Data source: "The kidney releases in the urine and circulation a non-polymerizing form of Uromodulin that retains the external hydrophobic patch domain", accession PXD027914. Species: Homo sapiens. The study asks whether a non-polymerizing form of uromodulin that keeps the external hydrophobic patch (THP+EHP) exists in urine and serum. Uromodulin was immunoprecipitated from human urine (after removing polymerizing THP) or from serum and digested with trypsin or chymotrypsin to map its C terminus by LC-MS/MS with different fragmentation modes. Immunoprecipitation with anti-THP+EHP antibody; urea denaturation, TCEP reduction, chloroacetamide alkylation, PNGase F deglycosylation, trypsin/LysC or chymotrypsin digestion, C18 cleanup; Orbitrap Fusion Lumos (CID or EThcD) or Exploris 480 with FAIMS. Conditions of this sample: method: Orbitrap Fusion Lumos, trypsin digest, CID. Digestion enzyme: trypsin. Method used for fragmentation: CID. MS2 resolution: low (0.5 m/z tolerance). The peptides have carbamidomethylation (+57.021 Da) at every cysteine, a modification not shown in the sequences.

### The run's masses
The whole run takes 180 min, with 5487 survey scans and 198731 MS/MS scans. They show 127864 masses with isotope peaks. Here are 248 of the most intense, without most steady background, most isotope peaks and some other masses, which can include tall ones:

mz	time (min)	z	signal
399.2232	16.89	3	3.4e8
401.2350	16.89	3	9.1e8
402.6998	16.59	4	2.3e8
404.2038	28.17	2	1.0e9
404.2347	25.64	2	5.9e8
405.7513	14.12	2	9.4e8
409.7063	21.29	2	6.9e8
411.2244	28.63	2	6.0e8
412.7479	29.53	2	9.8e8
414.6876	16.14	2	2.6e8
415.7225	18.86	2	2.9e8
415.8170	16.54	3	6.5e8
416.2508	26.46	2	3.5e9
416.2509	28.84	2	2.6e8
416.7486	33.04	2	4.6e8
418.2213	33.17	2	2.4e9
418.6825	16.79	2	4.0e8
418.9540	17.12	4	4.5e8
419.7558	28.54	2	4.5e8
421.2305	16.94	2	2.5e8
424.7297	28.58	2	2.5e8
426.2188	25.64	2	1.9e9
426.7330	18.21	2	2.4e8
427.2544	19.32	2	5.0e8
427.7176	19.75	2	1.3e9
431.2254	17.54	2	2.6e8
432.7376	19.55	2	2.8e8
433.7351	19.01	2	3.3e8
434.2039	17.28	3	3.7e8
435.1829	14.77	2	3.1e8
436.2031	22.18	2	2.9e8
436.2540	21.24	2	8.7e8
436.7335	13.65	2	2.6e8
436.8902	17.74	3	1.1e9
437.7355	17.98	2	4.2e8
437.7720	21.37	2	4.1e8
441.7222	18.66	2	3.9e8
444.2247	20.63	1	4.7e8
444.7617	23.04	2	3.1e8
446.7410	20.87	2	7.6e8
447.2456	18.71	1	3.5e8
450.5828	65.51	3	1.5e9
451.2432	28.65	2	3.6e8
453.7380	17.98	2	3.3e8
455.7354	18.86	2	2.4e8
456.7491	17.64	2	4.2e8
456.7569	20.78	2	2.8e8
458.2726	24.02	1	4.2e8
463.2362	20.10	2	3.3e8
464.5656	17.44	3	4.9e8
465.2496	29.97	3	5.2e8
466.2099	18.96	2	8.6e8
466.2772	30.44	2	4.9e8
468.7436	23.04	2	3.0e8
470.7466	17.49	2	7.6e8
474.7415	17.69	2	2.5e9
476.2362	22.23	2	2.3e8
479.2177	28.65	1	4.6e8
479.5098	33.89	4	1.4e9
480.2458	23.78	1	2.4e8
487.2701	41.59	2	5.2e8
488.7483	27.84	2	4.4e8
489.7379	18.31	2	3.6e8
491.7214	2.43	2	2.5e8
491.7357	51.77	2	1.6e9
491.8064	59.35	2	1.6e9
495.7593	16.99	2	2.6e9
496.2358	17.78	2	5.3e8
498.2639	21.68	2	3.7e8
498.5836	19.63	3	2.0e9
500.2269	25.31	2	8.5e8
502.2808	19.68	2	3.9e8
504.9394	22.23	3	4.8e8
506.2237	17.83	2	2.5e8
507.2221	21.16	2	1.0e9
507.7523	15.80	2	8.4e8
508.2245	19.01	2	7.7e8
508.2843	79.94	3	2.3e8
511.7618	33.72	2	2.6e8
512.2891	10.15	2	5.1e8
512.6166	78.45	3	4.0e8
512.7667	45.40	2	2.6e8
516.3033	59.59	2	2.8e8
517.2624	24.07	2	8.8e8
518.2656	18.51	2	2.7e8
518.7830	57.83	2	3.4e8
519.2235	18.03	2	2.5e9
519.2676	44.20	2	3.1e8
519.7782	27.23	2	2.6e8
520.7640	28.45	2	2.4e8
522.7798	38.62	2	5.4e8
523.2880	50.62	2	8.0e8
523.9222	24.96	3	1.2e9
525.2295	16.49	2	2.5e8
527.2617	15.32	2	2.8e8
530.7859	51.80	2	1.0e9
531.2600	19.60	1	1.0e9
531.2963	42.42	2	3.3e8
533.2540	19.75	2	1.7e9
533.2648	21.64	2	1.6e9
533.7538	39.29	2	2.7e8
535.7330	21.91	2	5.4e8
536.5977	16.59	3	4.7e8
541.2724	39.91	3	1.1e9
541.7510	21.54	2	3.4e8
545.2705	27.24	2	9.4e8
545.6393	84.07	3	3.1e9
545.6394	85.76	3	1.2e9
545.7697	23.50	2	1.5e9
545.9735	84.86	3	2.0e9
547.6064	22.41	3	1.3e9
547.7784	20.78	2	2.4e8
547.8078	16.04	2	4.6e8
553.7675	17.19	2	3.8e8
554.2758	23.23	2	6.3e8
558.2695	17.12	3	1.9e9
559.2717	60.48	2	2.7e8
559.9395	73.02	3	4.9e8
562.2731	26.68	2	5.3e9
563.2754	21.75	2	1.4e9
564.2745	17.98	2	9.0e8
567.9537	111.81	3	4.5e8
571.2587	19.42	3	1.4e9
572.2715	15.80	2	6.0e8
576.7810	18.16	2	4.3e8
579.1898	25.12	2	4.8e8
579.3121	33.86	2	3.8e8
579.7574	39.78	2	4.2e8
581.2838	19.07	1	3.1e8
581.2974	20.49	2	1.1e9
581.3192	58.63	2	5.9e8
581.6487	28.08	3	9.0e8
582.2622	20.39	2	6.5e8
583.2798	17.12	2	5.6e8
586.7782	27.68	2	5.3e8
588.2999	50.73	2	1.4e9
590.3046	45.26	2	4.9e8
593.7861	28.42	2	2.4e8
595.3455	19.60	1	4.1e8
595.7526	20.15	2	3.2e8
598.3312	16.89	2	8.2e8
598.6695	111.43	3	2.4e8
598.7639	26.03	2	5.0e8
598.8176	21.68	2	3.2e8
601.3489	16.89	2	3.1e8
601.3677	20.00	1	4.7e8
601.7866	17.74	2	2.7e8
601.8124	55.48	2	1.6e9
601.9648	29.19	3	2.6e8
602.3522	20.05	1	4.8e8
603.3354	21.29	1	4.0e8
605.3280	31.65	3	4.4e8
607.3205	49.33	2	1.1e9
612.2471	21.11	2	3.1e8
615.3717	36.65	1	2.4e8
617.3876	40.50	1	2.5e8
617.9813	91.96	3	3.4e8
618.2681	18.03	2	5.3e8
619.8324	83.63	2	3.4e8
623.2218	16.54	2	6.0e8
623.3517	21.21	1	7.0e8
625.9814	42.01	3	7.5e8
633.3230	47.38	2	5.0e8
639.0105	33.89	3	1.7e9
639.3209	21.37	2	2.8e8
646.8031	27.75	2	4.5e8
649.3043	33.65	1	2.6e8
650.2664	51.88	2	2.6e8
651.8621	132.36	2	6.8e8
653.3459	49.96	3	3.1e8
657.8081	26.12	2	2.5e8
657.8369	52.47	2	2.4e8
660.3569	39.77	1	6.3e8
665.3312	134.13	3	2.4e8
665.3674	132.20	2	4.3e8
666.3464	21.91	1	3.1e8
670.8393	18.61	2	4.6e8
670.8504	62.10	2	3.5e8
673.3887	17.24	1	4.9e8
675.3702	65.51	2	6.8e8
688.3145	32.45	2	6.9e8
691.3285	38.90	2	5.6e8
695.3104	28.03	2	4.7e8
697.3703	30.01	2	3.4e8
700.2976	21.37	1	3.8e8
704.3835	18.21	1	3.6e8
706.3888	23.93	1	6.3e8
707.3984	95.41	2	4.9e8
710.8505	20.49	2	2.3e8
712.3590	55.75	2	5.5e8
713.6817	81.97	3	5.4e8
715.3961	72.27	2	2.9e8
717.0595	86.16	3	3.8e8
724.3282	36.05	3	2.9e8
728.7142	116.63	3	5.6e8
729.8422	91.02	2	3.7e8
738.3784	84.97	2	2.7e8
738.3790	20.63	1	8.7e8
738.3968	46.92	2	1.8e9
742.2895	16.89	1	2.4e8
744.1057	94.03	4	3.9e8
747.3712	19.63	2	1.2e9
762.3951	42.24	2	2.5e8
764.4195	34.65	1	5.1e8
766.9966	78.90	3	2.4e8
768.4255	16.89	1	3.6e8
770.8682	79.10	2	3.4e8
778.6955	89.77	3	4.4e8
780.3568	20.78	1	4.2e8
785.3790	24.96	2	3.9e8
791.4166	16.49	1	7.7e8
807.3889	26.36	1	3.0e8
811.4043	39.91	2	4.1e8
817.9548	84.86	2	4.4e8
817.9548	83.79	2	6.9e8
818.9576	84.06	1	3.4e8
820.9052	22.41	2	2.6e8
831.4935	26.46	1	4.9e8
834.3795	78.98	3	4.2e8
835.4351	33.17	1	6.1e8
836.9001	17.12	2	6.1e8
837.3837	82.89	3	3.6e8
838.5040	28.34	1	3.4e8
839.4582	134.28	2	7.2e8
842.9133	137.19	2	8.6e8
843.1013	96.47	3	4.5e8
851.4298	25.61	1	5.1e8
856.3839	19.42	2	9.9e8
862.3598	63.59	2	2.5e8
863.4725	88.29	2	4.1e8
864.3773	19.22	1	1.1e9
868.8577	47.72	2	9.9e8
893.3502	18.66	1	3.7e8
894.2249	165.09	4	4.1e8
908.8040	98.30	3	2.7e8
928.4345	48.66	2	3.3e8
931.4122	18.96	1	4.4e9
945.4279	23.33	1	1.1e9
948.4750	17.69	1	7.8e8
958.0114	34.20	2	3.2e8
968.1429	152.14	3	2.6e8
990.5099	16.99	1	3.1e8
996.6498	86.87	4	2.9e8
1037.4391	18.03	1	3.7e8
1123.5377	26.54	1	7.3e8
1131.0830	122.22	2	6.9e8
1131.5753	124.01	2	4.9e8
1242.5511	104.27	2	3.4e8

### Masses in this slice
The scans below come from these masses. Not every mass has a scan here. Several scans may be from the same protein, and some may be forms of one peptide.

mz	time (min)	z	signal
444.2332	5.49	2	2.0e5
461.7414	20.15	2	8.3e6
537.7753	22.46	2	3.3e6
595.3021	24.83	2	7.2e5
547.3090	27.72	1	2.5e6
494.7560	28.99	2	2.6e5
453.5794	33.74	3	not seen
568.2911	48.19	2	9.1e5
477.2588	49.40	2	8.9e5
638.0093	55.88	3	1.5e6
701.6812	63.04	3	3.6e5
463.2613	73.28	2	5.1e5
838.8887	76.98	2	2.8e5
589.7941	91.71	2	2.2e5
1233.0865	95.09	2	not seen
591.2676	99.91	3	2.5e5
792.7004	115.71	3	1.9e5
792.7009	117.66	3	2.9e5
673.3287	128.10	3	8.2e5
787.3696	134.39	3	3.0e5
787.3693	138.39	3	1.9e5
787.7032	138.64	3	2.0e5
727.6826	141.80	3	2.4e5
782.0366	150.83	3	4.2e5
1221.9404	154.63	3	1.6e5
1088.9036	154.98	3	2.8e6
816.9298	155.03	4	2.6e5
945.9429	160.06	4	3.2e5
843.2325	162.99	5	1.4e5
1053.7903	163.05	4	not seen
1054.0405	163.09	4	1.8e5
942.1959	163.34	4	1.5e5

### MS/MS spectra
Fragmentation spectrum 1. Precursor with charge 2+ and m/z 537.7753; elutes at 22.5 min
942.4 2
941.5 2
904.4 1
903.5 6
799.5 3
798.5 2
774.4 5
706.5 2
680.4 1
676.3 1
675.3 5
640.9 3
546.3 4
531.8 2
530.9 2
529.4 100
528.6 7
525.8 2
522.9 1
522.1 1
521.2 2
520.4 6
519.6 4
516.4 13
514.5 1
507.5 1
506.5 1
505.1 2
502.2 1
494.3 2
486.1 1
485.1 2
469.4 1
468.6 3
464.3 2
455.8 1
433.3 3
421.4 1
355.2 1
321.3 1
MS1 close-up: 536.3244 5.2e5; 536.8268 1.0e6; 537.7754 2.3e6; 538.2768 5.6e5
Leading candidate: [+43.0058]-KEVEIREE
Reliability: probable, 90%
Close rivals: n/a
Peaks accounted for:
y7: 903.5
y5: 675.3
y6: 774.4
y4: 546.3
y3: 433.3
b6: 798.5
y7 iso1: 904.4
y5 iso1: 676.3

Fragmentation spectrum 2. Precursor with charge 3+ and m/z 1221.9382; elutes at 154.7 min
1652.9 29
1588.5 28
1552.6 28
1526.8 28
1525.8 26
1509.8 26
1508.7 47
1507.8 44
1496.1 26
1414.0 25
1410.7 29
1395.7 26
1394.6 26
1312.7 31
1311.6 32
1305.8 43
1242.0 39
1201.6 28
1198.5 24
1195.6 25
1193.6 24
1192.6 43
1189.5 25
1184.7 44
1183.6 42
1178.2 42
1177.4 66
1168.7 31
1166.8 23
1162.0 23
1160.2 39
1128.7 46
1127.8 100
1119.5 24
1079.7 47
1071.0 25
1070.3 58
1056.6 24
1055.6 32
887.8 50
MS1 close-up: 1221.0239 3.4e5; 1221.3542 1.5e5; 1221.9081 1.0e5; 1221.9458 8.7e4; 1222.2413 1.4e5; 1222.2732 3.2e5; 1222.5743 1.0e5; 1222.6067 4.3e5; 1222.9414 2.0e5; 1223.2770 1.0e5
Leading candidate: VNGGYSGLRDVYLLHESYDDVQQSFFLAETLK
Reliability: probable, 90%
Close rivals: n/a
Peaks accounted for:
b20(2+): 1127.8
b21(2+): 1177.4
b19(2+): 1070.3
b16(2+): 887.8
b14: 1507.8
y20(2+): 1192.6
y10: 1183.6
y9: 1055.6
y11: 1311.6
y11 iso1: 1312.7
y12: 1410.7
y13 iso1: 1526.8
b27(2+): 1552.6
y13: 1525.8
b26(2+): 1496.1
b13 iso1: 1395.7
b13: 1394.6
y9 iso1: 1056.6

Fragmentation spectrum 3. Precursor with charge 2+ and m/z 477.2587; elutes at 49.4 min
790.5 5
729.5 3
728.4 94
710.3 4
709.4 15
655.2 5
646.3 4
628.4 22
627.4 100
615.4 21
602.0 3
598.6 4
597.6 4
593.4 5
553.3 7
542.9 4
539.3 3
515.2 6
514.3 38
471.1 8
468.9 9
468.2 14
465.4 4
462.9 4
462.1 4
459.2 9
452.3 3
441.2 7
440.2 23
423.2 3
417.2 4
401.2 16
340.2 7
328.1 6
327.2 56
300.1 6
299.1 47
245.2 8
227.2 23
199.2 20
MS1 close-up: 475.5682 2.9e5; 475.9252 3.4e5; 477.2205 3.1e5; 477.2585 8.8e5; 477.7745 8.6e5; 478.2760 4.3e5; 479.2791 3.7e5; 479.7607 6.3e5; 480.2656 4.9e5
Leading candidate: YYILRPE
Reliability: secure, 99%
Close rivals: n/a
Peaks accounted for:
y5: 627.4
b2: 327.2
a2: 299.1
y4: 514.3
b3: 440.2
y2-18: 227.2
y5 iso1: 628.4
y3: 401.2
b5: 709.4
precursor-18(2+): 468.2
y2: 245.2
b3 iso1: 441.2
b4: 553.3
y4 iso1: 515.2
y6: 790.5
b5 iso1: 710.3
b3-17: 423.2

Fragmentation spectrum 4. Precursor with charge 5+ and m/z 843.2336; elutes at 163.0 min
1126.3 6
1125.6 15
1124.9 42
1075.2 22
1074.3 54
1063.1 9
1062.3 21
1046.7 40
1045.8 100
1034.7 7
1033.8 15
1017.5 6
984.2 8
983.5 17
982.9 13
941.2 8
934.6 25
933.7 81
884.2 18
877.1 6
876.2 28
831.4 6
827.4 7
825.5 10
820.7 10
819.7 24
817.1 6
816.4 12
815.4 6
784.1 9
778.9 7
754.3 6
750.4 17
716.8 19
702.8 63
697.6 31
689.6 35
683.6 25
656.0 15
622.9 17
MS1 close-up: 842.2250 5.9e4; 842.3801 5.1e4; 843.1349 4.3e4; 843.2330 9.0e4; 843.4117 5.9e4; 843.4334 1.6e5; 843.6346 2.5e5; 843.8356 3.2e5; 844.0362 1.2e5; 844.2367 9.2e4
Leading candidate: IWARPSAIAAGHGDYALN[+0.9840]VTGPILNFFAGHYDTPYPLPK
Reliability: outside chance, 25%
Close rivals: IWARPSAIAAGHGDYALNVTGPILN[+0.9840]FFAGHYDTPYPLPK, outside chance, 10%
Peaks accounted for (best match):
y18(2+): 1045.8
b18(2+): 933.7
y19(2+): 1074.3
y20(2+): 1124.9
b20(3+): 689.6
b17(2+): 876.2
b16(2+): 819.7
b21(2+): 1062.3
y15(2+): 884.2
y20(3+): 750.4
b19(3+): 656.0
b20(2+): 1033.8
b19(2+): 982.9
b24(3+): 816.4
b15(2+): 784.1
y7: 815.4

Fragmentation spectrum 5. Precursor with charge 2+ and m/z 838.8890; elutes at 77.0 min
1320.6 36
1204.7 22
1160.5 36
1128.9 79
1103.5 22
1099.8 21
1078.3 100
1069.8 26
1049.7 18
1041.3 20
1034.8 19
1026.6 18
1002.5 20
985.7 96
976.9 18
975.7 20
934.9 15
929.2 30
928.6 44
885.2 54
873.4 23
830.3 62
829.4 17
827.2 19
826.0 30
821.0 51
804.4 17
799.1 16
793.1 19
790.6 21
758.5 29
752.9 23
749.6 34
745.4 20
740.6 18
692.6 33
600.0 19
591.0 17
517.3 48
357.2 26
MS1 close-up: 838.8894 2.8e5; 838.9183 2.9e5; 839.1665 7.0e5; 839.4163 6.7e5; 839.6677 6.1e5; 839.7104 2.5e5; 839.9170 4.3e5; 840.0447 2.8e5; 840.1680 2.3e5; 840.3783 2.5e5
Leading candidate: DLN[+0.9840]ETTEQDLCPLK
Reliability: probable, 95%
Close rivals: n/a
Peaks accounted for:
precursor-18(2+): 830.3
y4: 517.3
b10: 1160.5
b11: 1320.6
y3: 357.2
y7: 873.4
y9: 1103.5
y10: 1204.7
y6: 745.4
y8: 1002.5
b7: 804.4

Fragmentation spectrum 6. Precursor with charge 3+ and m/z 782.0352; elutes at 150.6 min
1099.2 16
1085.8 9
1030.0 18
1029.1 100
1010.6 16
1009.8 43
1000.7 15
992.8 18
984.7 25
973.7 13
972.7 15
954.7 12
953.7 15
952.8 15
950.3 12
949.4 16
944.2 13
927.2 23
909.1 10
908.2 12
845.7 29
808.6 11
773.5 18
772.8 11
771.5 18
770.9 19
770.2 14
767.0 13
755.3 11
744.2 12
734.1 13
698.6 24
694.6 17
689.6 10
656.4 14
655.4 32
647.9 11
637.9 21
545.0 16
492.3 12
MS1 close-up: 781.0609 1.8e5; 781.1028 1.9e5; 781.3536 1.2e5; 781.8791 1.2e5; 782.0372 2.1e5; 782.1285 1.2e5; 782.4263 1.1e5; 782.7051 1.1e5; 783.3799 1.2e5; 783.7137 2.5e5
Leading candidate: YYILRPEVMETYMYMWR
Reliability: secure, 98%
Close rivals: n/a
Peaks accounted for:
y15(2+): 1009.8
y4: 655.4
b13(2+): 845.7
b11(2+): 698.6
b14(2+): 927.2
b15(2+): 992.8
y6: 949.4
y11(2+): 770.2
y4 iso1: 656.4
y3: 492.3
y6 iso1: 950.3
b10(2+): 647.9
b16(2+): 1085.8

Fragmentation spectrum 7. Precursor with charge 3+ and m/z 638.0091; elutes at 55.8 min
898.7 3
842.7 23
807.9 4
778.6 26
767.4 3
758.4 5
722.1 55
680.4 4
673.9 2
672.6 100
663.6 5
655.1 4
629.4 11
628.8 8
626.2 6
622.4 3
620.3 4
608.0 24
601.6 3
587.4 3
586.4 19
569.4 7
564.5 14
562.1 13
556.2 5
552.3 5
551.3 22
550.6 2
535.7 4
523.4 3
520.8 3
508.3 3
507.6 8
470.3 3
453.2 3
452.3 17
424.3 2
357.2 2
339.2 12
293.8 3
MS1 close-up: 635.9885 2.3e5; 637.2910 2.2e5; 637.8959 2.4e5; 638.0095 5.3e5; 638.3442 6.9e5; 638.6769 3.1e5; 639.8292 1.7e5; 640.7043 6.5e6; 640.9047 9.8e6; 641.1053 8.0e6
Leading candidate: no peptide assigned

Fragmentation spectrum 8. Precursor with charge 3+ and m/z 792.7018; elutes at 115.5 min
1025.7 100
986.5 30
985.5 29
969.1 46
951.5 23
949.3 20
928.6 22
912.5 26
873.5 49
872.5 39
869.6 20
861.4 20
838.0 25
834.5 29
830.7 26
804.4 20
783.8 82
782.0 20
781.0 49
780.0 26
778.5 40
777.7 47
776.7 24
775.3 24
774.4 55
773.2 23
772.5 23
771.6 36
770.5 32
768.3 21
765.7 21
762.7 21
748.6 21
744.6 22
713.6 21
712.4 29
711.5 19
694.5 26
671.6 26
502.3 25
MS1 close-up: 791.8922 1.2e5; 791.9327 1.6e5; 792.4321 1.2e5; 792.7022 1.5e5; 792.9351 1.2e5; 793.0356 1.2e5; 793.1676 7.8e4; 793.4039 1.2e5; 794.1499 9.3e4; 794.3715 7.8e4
Leading candidate: YYILRPEVM[+15.9949]ETYM[+15.9949]YMWR
Reliability: uncertain, 50%
Close rivals: YYILRPEVMETYM[+15.9949]YM[+15.9949]WR, outside chance, 35%; YYILRPEVM[+15.9949]ETYMYM[+15.9949]WR, outside chance, 5%
Peaks accounted for (best match):
y15(2+): 1025.7
y14(2+): 969.1
y12(2+): 834.5
y13(2+): 912.5
y9(2+): 671.6
b13(2+): 861.4

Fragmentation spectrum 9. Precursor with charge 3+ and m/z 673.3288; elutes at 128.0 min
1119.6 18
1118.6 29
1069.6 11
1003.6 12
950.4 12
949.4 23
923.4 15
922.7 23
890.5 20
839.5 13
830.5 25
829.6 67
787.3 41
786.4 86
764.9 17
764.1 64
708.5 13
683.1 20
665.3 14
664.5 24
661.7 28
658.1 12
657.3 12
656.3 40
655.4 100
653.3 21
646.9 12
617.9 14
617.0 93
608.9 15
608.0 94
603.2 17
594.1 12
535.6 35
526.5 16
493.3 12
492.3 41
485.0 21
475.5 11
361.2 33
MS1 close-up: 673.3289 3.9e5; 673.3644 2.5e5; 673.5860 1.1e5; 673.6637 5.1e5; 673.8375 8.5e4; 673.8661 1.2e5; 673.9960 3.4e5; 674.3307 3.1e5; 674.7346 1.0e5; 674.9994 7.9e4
Compared with scan 6, the neutral mass is about 326.12 Da lighter. Recurring here: scan 6's y3, y4 and y6. Moved by the same mass, divided by the ion's charge: scan 6's b10(2+) to 485.0 (b8(2+) here), b11(2+) to 535.6 (b9(2+) here), b14(2+) to 764.1 (b12(2+) here), b15(2+) to 829.6 (b13(2+) here), b16(2+) to 922.7 (b14(2+) here).
Leading candidate: ILRPEVMETYMYMWR
Reliability: secure, 99%
Close rivals: n/a
Peaks accounted for:
y4: 655.4
b10-18(2+): 608.0
b10(2+): 617.0
y5: 786.4
b13(2+): 829.6
b12(2+): 764.1
y5 iso1: 787.3
y3: 492.3
y4 iso1: 656.3
b9(2+): 535.6
y2: 361.2
b14(2+): 922.7
y6: 949.4
b8(2+): 485.0
b7: 839.5
b6: 708.5
y6 iso1: 950.4
y3 iso1: 493.3
y9-18(2+): 646.9
y6(2+): 475.5
b9: 1069.6

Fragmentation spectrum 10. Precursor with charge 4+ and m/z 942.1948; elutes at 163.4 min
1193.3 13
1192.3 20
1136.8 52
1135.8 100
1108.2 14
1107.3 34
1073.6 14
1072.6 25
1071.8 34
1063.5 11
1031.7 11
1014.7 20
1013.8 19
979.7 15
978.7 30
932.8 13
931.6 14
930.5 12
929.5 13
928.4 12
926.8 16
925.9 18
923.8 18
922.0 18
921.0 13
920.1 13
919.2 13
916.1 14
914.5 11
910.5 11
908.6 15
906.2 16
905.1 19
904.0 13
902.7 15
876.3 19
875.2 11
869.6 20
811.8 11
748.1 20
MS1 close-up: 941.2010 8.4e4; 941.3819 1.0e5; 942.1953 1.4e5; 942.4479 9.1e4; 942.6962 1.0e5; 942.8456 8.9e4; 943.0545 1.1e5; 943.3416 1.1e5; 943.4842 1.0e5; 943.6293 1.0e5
Leading candidate: MGHLTCFAGGMFALGADAAPEGMAQHYLELGAEIAR selected as M+2
Reliability: uncertain, 60%
Close rivals: n/a
Peaks accounted for:
y22(2+): 1135.8
y20(2+): 1071.8
y21(2+): 1107.3
y18(2+): 978.7
y23(2+): 1192.3
b17(2+): 869.6
b14(2+): 748.1
b18(2+): 905.1

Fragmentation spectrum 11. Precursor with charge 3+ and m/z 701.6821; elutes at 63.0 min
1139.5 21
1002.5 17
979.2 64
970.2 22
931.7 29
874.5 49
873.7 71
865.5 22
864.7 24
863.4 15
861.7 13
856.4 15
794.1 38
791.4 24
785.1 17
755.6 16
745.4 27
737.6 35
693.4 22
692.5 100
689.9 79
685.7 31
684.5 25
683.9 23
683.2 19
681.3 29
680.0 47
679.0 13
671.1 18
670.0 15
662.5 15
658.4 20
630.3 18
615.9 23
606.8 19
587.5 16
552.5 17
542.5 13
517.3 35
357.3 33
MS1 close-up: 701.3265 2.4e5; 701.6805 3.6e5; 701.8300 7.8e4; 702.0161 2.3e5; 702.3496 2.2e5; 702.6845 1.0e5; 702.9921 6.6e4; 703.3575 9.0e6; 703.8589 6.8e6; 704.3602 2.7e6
Compared with scan 5, the neutral mass is about 426.26 Da heavier. Recurring here: that scan's y3, y4, y6 and y8.
Leading candidate: LQGKDLN[+0.9840]ETTEQDLCPLK
Reliability: favoured, 65%
Close rivals: LQGKDLNETTEQ[+0.9840]DLCPLK, outside chance, 15%
Peaks accounted for (best match):
y7 or b15(2+): 873.7
b17(2+): 979.2
b12(2+): 680.0
b14(2+): 794.1
b13(2+): 737.6
y4: 517.3
y3: 357.3
y16(2+): 931.7
y6: 745.4
b11(2+): 615.9
b17-18(2+): 970.2
b11-18(2+): 606.8
y5: 630.3
y9(2+): 552.5
b14-18(2+): 785.1
y8: 1002.5
y7-17: 856.4
b5 or b10-18(2+): 542.5

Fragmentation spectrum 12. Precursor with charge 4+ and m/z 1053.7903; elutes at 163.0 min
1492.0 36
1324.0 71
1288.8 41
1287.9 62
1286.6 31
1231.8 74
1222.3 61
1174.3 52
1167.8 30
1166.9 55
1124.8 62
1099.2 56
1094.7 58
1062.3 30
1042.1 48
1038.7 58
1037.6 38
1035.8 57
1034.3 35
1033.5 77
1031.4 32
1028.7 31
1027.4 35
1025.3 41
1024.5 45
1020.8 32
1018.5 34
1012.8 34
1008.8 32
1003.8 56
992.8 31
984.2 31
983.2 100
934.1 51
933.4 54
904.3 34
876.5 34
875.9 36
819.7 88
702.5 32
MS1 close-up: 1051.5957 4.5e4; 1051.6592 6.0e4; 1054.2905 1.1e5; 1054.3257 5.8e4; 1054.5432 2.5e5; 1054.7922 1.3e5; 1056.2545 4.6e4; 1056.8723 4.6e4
Leading candidate: IWARPSAIAAGHGDYALN[+0.9840]VTGPILNFFAGHYDTPYPLPK
Reliability: favoured, 75%
Close rivals: n/a
Peaks accounted for:
b19(2+): 983.2
b16(2+): 819.7
b20(2+): 1033.5
y22(2+): 1231.8
y24(2+) or b37(3+): 1324.0
y20(2+): 1124.8
b11: 1094.7
y21(2+): 1174.3
b10: 1037.6
b29(2+): 1492.0
b14(2+): 702.5
b21(2+): 1062.3

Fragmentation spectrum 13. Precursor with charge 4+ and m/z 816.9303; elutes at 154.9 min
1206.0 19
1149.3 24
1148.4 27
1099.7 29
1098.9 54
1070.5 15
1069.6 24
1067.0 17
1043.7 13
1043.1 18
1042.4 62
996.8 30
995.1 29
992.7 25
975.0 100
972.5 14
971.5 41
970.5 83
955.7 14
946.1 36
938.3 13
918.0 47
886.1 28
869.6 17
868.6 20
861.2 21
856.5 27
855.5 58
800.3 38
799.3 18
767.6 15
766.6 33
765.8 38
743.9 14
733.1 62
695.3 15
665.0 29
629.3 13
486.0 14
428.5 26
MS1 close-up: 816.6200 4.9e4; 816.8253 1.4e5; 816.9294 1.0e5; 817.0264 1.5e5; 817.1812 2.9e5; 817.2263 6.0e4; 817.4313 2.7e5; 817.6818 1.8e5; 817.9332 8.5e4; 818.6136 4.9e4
Leading candidate: ALVLEQLTPALHSTN[+0.9840]FSCVLVDPEQVVQR
Reliability: favoured, 70%
Close rivals: ALVLEQ[+0.9840]LTPALHSTNFSCVLVDPEQVVQR, outside chance, 5%
Peaks accounted for (best match):
y8: 970.5
b19(2+): 1042.4
y7: 855.5
b20(2+): 1098.9
y8 iso1: 971.5
b21(2+): 1148.4
y7 iso1: 856.5
y7(2+): 428.5
b18(2+): 992.7
y9: 1069.6
b8: 868.6
b22(2+): 1206.0
y9 iso1: 1070.5
y19(3+): 743.9
y8(2+): 486.0
y5: 629.3

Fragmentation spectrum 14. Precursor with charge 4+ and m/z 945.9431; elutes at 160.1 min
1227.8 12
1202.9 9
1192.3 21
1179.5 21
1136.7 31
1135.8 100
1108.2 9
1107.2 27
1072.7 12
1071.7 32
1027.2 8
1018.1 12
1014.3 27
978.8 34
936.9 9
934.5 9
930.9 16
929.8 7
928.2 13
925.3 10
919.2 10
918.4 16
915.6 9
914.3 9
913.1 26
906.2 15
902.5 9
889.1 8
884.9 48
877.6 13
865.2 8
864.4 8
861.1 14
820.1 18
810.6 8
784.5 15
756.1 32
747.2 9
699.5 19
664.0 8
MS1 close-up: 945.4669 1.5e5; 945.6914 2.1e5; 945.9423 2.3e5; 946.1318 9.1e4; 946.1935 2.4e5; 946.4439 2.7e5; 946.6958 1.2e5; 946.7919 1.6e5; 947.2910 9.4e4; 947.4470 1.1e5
Leading candidate: MGHLTCFAGGM[+15.9949]FALGADAAPEGMAQHYLELGAEIAR selected as M+1
Reliability: uncertain, 50%
Close rivals: M[+15.9949]GHLTCFAGGMFALGADAAPEGMAQHYLELGAEIAR selected as M+1, uncertain, 40%
Peaks accounted for (best match):
y22(2+): 1135.8
y18(2+) or y29(3+): 978.8
b14(2+): 756.1
y20(2+): 1071.7
y21(2+): 1107.2
y19(2+): 1014.3
b18(2+): 913.1
b11: 1179.5
y23(2+): 1192.3
b13(2+): 699.5
b16(2+): 820.1
b8: 918.4
b15(2+): 784.5
b17(2+): 877.6
y24(2+): 1227.8
b8 iso1: 919.2
b12(2+): 664.0
y27-18(3+): 929.8

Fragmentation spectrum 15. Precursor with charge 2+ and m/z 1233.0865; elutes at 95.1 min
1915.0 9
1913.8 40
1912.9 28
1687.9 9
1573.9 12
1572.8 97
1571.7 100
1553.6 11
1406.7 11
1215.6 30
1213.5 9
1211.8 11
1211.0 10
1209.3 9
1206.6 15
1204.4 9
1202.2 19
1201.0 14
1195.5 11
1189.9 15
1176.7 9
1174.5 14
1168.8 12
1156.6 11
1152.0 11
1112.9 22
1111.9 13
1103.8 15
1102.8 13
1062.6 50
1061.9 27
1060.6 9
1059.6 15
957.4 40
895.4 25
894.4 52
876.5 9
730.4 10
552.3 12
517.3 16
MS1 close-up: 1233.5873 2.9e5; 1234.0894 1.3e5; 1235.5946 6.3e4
Leading candidate: GPSTPLPEDPNWN[+0.9840]VTEFHTTPK
Reliability: probable, 85%
Close rivals: n/a
Peaks accounted for:
y13: 1571.7
y13 iso1: 1572.8
b9: 894.4
y16(2+): 957.4
y16 iso1: 1913.8
y16: 1912.9
y18(2+): 1061.9
b9 iso1: 895.4
y19(2+): 1112.9
y9: 1059.6
y10: 1174.5
b13: 1406.7
y6: 730.4
y21(2+): 1204.4
b9-18: 876.5
y9 iso1: 1060.6

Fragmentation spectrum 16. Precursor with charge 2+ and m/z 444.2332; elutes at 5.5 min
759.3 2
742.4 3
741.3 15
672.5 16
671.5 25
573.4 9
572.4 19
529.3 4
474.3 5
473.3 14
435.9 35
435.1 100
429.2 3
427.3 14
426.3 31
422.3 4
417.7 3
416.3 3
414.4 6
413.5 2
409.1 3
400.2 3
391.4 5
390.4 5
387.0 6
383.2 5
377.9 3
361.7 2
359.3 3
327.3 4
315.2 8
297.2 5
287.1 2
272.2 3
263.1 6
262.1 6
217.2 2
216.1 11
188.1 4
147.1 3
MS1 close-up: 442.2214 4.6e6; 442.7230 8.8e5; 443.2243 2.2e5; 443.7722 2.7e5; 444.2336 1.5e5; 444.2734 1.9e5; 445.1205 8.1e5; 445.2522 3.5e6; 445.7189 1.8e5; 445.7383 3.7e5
Leading candidate: KSPTDPSR
Reliability: probable, 95%
Close rivals: n/a
Peaks accounted for:
precursor-18(2+): 435.1
y7-18: 741.3
b2: 216.1
b4: 414.4
y2: 262.1
b5: 529.3
a2: 188.1
y3: 359.3
y7: 759.3

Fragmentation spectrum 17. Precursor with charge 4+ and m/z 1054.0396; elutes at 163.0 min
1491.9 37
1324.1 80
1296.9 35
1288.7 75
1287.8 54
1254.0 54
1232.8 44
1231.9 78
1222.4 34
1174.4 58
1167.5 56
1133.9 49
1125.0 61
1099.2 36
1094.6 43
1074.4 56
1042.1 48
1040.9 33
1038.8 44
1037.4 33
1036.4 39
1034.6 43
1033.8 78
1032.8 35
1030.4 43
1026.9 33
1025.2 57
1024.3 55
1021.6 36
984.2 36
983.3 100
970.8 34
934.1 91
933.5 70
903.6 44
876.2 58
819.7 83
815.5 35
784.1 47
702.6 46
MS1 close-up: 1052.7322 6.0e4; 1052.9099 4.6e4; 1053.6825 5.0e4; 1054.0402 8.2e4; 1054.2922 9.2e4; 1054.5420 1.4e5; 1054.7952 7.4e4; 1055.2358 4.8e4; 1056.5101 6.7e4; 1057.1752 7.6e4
Leading candidate: IWARPSAIAAGHGDYALN[+0.9840]VTGPILNFFAGHYDTPYPLPK selected as M+1
Reliability: uncertain, 40%
Close rivals: IWARPSAIAAGHGDYALNVTGPILN[+0.9840]FFAGHYDTPYPLPK selected as M+1, outside chance, 25%; IWARPSAIAAGHGDYALN[+0.9840]VTGPILN[+0.9840]FFAGHYDTPYPLPK, outside chance, 15%
Peaks accounted for (best match):
b19(2+): 983.3
b16(2+): 819.7
y24(2+) or b37(3+): 1324.1
y22(2+) or b12: 1231.9
b20(2+): 1033.8
y20(2+): 1125.0
b17(2+): 876.2
y21(2+): 1174.4
y19(2+): 1074.4
b23(2+): 1167.5
b35(3+): 1254.0
y11: 1287.8
b15(2+): 784.1
b14(2+): 702.6
b11: 1094.6
y7: 815.5

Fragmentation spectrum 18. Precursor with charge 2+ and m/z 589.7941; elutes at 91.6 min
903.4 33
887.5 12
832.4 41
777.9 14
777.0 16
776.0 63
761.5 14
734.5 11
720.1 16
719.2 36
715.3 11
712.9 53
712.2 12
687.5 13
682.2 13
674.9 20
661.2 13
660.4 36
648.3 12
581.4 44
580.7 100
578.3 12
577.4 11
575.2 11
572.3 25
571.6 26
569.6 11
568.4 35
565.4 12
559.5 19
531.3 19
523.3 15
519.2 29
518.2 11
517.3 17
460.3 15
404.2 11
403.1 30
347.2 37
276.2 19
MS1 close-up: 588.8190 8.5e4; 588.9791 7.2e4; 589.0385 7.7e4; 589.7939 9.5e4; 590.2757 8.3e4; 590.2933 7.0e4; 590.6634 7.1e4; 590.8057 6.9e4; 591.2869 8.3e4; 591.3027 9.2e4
Leading candidate: [+43.0058]-FDGGVEAIATR
Reliability: favoured, 80%
Close rivals: n/a
Peaks accounted for:
precursor-18(2+): 580.7
b8: 832.4
y3: 347.2
b7: 719.2
y6: 660.4
b9: 903.4
b5: 519.2
y2: 276.2
y5: 531.3
b7 iso1: 720.1
y4: 460.3
y6 iso1: 661.2
b6: 648.3

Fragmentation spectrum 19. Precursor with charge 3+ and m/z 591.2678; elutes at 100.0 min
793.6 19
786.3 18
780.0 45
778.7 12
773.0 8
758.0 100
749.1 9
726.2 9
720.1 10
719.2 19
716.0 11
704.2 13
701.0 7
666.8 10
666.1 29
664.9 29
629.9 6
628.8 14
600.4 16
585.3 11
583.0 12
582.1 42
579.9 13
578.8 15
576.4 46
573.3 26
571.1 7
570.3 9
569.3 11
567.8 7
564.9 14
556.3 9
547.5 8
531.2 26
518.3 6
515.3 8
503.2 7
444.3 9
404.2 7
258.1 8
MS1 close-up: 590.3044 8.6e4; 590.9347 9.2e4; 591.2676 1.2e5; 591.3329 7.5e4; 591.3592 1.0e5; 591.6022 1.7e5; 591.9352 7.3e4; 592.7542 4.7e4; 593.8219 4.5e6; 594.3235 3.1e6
Leading candidate: WAWEAVEALEN[+0.9840]HCR
Reliability: probable, 95%
Close rivals: n/a
Peaks accounted for:
y12(2+): 758.0
y11(2+): 664.9
b4: 573.3
y13(2+): 793.6
b12(2+): 719.2
y10(2+): 600.4
y9(2+): 564.9
y4-18: 569.3
precursor-18(3+): 585.3
b3: 444.3
b2: 258.1
y8(2+): 515.3

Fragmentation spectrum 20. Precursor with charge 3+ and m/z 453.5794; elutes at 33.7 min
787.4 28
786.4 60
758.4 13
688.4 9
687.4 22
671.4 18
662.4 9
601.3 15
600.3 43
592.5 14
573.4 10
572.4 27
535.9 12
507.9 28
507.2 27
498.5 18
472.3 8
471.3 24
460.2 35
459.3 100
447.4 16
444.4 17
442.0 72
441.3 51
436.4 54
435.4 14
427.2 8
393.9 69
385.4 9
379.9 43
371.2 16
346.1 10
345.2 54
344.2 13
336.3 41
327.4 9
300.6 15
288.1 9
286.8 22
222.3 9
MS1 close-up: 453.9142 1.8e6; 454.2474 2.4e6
Leading candidate: VKDTEDVPMILV
Reliability: uncertain, 45%
Close rivals: FRHCSLLRNR, outside chance, 15%
Peaks accounted for (best match):
y7: 786.4
b6(2+): 345.2
y5: 572.4
y6: 671.4
y3: 344.2
y5 iso1: 573.4
b4-17: 427.2

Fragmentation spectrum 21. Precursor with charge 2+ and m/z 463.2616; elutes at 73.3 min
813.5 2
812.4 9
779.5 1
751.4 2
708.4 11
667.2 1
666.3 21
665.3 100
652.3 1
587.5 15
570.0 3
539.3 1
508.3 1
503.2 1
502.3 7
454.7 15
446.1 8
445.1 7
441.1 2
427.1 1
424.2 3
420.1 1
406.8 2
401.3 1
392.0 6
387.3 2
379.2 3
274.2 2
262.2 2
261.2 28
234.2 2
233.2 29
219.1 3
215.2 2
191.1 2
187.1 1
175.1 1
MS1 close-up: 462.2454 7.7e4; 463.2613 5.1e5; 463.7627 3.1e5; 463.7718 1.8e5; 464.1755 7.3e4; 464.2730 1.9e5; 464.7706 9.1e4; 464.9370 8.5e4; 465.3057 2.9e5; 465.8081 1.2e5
Leading candidate: IFYDLVR
Reliability: secure, 99%
Close rivals: n/a
Peaks accounted for:
y5: 665.3
a2: 233.2
b2: 261.2
y5 iso1: 666.3
y6: 812.4
y4: 502.3
b3: 424.2
y3: 387.3
b6: 751.4
y2: 274.2
y6 iso1: 813.5
y1: 175.1
b5: 652.3
y4 iso1: 503.2

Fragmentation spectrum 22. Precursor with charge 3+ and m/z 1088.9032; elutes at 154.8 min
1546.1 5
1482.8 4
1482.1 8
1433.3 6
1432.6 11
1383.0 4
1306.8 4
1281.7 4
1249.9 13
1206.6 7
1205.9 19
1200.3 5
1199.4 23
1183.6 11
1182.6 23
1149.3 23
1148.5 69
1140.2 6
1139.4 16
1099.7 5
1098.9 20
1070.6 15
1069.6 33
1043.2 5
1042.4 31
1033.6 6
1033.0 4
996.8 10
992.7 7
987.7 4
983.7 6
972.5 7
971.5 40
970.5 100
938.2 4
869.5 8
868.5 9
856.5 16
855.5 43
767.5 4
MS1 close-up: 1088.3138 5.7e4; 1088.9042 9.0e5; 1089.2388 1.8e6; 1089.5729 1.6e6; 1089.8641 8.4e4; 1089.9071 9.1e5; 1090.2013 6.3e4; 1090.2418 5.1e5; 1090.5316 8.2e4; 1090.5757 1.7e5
Leading candidate: ALVLEQLTPALHSTN[+0.9840]FSCVLVDPEQVVQR
Reliability: favoured, 80%
Close rivals: n/a
Peaks accounted for:
y8: 970.5
b21(2+): 1148.5
y7: 855.5
y8 iso1: 971.5
y9: 1069.6
b19(2+): 1042.4
y10: 1182.6
y21(2+): 1199.4
b20(2+): 1098.9
b22(2+): 1205.9
y7 iso1: 856.5
b21-18(2+): 1139.4
y9 iso1: 1070.6
y22(2+): 1249.9
b26(2+): 1432.6
y10 iso1: 1183.6
b8: 868.5
b18(2+): 992.7
b18-18(2+): 983.7
b28(2+): 1546.1
y11: 1281.7
b25(2+): 1383.0
b7: 767.5

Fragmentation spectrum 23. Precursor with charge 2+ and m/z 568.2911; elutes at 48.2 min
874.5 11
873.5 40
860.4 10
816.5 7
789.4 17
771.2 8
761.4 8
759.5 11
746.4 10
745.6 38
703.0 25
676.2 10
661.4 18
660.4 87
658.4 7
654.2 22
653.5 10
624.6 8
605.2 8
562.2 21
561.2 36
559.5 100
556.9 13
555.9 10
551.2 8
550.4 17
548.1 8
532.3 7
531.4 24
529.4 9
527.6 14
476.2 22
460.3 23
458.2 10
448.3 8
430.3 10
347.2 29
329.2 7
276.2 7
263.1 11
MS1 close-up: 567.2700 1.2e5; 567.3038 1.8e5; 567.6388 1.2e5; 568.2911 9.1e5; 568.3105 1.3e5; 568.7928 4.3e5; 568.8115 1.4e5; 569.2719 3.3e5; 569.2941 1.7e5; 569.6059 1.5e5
Leading candidate: FDGGVEAIATR
Reliability: secure, 99%
Close rivals: n/a
Peaks accounted for:
precursor-18(2+): 559.5
y6: 660.4
y9: 873.5
y3: 347.2
y5: 531.4
y4: 460.3
b5: 476.2
y6 iso1: 661.4
b8: 789.4
b2: 263.1
y9 iso1: 874.5
y7: 759.5
b5-18: 458.2
b9: 860.4
b7: 676.2
a8: 761.4
b6: 605.2
a5: 448.3
y2: 276.2
y3-18: 329.2
y5 iso1: 532.3
b7-18: 658.4
y8: 816.5

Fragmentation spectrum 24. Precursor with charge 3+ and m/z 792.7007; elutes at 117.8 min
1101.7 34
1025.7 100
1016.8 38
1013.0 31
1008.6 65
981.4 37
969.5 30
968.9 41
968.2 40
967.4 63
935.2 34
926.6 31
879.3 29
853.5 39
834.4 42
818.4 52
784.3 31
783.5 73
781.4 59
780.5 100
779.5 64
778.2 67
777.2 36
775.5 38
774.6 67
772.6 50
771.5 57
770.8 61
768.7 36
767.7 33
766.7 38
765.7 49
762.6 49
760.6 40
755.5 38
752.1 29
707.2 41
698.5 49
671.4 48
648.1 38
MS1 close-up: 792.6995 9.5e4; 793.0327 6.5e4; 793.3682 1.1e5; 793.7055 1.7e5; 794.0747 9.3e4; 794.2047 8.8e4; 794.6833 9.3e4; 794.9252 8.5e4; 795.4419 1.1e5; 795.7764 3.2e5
Relative to scan 6, the neutral mass is about 32.00 Da heavier. Shared peaks include that scan's b10(2+) and b11(2+). Moved by the same mass, divided by the ion's charge: scan 6's b15(2+) to 1008.6, b16(2+) to 1101.7, y6 to 981.4, y15(2+) to 1025.7.
Leading candidate: YYILRPEVMETYM[+15.9949]YM[+15.9949]WR
Reliability: secure, 99%
Close rivals: n/a
Peaks accounted for:
y15(2+): 1025.7
b15(2+): 1008.6
y5: 818.4
b11(2+): 698.5
y4: 671.4
y12(2+): 834.4
y14(2+): 968.9
b13(2+): 853.5
b10(2+): 648.1
y6: 981.4
b16(2+): 1101.7
b14(2+): 935.2

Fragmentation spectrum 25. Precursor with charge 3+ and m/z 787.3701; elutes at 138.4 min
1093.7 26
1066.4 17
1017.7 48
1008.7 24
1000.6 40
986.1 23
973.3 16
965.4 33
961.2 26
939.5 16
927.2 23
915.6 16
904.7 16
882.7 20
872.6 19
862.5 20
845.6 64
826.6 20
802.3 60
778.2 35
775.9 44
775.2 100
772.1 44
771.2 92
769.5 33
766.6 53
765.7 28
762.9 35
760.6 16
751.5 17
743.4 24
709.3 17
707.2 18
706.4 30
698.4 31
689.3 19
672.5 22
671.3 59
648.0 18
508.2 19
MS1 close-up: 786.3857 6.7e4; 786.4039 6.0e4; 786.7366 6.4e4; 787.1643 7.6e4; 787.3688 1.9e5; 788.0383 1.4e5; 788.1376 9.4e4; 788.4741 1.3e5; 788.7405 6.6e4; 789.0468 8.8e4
Relative to scan 24, the neutral mass is about 15.99 Da lighter. The peaks in common include scan 24's b10(2+), b11(2+) and y4. Shifted by that mass, divided by the ion's charge: that scan's b13(2+) to 845.6, b14(2+) to 927.2, b15(2+) to 1000.6, b16(2+) to 1093.7, y5 to 802.3.
Leading candidate: YYILRPEVMETYMYM[+15.9949]WR
Reliability: secure, 99%
Close rivals: n/a
Peaks accounted for:
b13(2+): 845.6
y5: 802.3
y4: 671.3
y15(2+): 1017.7
b15(2+): 1000.6
y11(2+): 778.2
y6: 965.4
b11(2+): 698.4
y14(2+): 961.2
b16(2+): 1093.7
b14(2+): 927.2
y4 iso1: 672.5
y12(2+): 826.6
b11-18(2+): 689.3
y3: 508.2
b10(2+): 648.0
b5: 709.3
y7: 1066.4
y13(2+): 904.7

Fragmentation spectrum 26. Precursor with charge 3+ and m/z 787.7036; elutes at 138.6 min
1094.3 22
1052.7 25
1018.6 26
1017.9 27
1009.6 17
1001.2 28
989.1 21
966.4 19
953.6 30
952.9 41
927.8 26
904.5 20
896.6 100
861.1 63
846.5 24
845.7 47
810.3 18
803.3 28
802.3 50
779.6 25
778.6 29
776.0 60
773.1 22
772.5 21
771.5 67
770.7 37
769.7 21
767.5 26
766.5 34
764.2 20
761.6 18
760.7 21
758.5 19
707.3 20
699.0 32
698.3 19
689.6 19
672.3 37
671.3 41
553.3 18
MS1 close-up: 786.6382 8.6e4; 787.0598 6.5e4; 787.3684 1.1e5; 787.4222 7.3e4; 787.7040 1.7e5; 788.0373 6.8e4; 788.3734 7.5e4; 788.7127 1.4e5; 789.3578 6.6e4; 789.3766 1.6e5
Leading candidate: no reliable match

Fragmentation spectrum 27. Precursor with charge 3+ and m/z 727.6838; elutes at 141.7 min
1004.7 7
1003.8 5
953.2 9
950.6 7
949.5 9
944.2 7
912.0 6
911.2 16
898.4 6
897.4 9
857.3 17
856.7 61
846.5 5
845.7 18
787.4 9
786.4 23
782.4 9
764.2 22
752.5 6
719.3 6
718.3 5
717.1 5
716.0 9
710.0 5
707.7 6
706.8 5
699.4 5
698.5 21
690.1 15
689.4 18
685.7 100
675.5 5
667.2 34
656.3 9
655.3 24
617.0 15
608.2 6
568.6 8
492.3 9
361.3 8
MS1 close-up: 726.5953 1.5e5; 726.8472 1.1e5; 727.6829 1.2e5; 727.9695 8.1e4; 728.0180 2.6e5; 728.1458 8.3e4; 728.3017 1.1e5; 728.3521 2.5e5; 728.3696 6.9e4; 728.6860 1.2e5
Against scan 6, the neutral mass is about 163.05 Da lighter. Shared peaks include that scan's y3, y4 and y6. Shifted by that mass, divided by the ion's charge: that scan's b11(2+) to 617.0 (b10(2+) here), b13(2+) to 764.2 (b12(2+) here), b14(2+) to 845.7 (b13(2+) here), b15(2+) to 911.2 (b14(2+) here).
Leading candidate: YILRPEVMETYMYMWR
Reliability: probable, 90%
Close rivals: n/a
Peaks accounted for:
y4: 655.3
y5: 786.4
b12(2+): 764.2
b11(2+): 698.5
b13(2+): 845.7
b11-18(2+): 689.4
b14(2+): 911.2
b10(2+): 617.0
y6: 949.5
y5 iso1: 787.4
y14(2+): 953.2
y3: 492.3
y4 iso1: 656.3
y2: 361.3

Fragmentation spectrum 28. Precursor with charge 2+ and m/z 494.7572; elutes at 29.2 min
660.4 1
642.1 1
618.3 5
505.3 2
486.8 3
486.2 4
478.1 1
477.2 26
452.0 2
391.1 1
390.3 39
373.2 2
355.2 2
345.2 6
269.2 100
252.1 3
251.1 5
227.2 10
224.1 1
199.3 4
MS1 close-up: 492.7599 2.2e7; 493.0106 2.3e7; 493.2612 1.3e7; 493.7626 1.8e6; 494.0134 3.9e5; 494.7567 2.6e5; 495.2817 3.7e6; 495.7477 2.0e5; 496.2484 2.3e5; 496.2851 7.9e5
Leading candidate: DGGVEAIATR
Reliability: uncertain, 60%
Close rivals: n/a
Peaks accounted for: none

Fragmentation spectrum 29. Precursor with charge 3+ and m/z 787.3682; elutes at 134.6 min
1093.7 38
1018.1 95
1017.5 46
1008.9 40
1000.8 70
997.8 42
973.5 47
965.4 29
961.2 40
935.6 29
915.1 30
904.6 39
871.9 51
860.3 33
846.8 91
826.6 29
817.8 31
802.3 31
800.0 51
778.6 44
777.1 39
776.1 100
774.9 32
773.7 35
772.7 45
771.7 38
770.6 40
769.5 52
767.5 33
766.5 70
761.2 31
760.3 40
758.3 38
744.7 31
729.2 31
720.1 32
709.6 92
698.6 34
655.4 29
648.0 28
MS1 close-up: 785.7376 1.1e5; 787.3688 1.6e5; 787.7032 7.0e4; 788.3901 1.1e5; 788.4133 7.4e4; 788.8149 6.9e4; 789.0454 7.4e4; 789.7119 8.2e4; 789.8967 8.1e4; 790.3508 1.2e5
Same precursor as scan 25, but 4 min earlier. A modification may sit on another residue here, which would move the fragments between the two sites. The peaks in common include that scan's b15(2+), b16(2+), y5, y6, y12(2+), y13(2+), y14(2+) and y15(2+).
Leading candidate: YYILRPEVMETYM[+15.9949]YMWR
Reliability: probable, 95%
Close rivals: YYILRPEVMETYMYM[+15.9949]WR, outside chance, 5%
Peaks accounted for (best match):
b15(2+): 1000.8
y15(2+): 1017.5
y14(2+): 961.2
y13(2+): 904.6
b16(2+): 1093.7
b11(2+): 698.6
y5: 802.3
b7: 935.6
y12(2+): 826.6
y6: 965.4
y4: 655.4
b10(2+): 648.0

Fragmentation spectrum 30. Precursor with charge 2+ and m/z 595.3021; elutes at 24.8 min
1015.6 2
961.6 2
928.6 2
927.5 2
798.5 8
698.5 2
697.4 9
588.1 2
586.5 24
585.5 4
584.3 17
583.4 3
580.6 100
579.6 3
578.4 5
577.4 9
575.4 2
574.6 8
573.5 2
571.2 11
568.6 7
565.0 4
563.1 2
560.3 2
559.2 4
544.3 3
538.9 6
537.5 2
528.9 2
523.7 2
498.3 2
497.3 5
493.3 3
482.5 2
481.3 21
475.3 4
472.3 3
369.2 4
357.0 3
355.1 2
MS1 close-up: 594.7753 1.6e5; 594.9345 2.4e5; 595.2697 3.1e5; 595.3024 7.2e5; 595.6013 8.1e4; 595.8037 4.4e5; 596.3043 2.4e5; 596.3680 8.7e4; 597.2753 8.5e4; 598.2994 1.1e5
Leading candidate: LN[+0.9840]YTLSQGHR
Reliability: secure, 99%
Close rivals: n/a
Peaks accounted for:
precursor-18(2+): 586.5
y8(2+): 481.3
y5: 584.3
y6: 697.4
y7: 798.5
y9(2+): 538.9
y4: 497.3
y3: 369.2
b4-18: 475.3
b4: 493.3
b9: 1015.6
y8: 961.6
y6 iso1: 698.5
y4 iso1: 498.3

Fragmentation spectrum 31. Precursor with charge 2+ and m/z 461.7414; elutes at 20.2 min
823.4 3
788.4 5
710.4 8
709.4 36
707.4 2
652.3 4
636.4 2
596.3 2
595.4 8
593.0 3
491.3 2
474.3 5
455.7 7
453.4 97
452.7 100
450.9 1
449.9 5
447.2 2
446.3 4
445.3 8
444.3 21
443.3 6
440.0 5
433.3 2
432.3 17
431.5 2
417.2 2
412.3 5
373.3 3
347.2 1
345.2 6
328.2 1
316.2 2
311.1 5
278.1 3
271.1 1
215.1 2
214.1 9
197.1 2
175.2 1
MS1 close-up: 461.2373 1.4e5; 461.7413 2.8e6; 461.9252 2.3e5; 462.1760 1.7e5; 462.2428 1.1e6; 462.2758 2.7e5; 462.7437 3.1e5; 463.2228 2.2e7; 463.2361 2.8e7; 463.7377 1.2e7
Leading candidate: VNGGYSGLR
Reliability: secure, 99%
Close rivals: n/a
Peaks accounted for:
precursor-18(2+): 452.7
y7: 709.4
y4: 432.3
b2: 214.1
y5: 595.4
y7 iso1: 710.4
y3: 345.2
b5-17: 474.3
b4-17: 311.1
y8(2+): 412.3
y6: 652.3
y8: 823.4
y4 iso1: 433.3
b2-17: 197.1
y5 iso1: 596.3
b5: 491.3
y1: 175.2

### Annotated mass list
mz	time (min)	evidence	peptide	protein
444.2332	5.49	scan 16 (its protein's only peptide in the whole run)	KSPTDPSR	ENO2 (rests on one peptide)
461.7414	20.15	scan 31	VNGGYSGLR	MAN1A1
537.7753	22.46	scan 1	[+43.0058]-KEVEIREE	MAN1A1
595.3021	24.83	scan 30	LN[+0.9840]YTLSQGHR	ANPEP
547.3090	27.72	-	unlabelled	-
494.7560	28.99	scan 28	DGGVEAIATR (uncertain)	MAN1A1, if the peptide is right
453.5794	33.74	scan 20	VKDTEDVPMILV (only a guess)	RAP1A, if the peptide is right
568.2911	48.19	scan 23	FDGGVEAIATR	MAN1A1
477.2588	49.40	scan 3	YYILRPE	MAN1A1 (or a close relative)
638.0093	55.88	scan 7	unlabelled	-
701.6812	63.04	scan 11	LQGKDLN[+0.9840]ETTEQDLCPLK (site uncertain)	SLITRK1
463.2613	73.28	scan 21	IFYDLVR	RAP1A (or a close relative)
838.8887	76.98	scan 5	DLN[+0.9840]ETTEQDLCPLK	SLITRK1
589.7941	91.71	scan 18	[+43.0058]-FDGGVEAIATR (uncertain)	MAN1A1, if the peptide is right
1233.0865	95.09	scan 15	GPSTPLPEDPNWN[+0.9840]VTEFHTTPK	ANPEP
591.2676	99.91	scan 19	WAWEAVEALEN[+0.9840]HCR	MAN1A1
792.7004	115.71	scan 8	YYILRPEVM[+15.9949]ETYM[+15.9949]YMWR (site uncertain)	MAN1A1
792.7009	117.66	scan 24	YYILRPEVMETYM[+15.9949]YM[+15.9949]WR	MAN1A1
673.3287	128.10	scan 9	ILRPEVMETYMYMWR	MAN1A1
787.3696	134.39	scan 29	YYILRPEVMETYM[+15.9949]YMWR (site uncertain)	MAN1A1
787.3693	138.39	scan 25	YYILRPEVMETYMYM[+15.9949]WR	MAN1A1
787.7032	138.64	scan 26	unlabelled	-
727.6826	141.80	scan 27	YILRPEVMETYMYMWR	MAN1A1
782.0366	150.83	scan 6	YYILRPEVMETYMYMWR	MAN1A1
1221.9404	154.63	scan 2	VNGGYSGLRDVYLLHESYDDVQQSFFLAETLK	MAN1A1
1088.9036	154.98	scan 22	ALVLEQLTPALHSTN[+0.9840]FSCVLVDPEQVVQR (uncertain)	IL18BP, if the peptide is right
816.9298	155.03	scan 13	ALVLEQLTPALHSTN[+0.9840]FSCVLVDPEQVVQR (uncertain)	IL18BP, if the peptide is right
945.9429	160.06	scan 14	MGHLTCFAGGM[+15.9949]FALGADAAPEGMAQHYLELGAEIAR selected as M+1 (site uncertain)	MAN1A1
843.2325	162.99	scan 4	IWARPSAIAAGHGDYALN[+0.9840]VTGPILNFFAGHYDTPYPLPK (only a guess)	ANPEP, if the peptide is right
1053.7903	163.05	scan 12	IWARPSAIAAGHGDYALN[+0.9840]VTGPILNFFAGHYDTPYPLPK (uncertain)	ANPEP, if the peptide is right
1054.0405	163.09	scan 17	IWARPSAIAAGHGDYALN[+0.9840]VTGPILNFFAGHYDTPYPLPK selected as M+1 (uncertain)	ANPEP
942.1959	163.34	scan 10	MGHLTCFAGGMFALGADAAPEGMAQHYLELGAEIAR selected as M+2 (uncertain)	MAN1A1, if the peptide is right

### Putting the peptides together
- Scans 1, 2, 3, 6, 8, 9, 14, 19, 23, 24, 25, 27, 29 and 31: 10 peptides of Mannosyl-oligosaccharide 1,2-alpha-mannosidase IA (MAN1A1, P33908). These scans cover residues 471-506, 526-536, 541-557, 567-612 and 646-653 of its 653 residues. 1 of the peptides could also come from a close relative. Scans 10, 18 and 28 may belong here too.
- Scans 5 and 11: 2 peptides of SLIT and NTRK-like protein 1 (SLITRK1, Q96PX8). These scans cover residues 247-264 of its 696 residues.
- Scans 15, 17 and 30: 3 peptides of Aminopeptidase N (ANPEP, P15144). These scans cover residues 127-136, 253-274 and 302-340 of its 967 residues. Scans 4 and 12 may belong here too.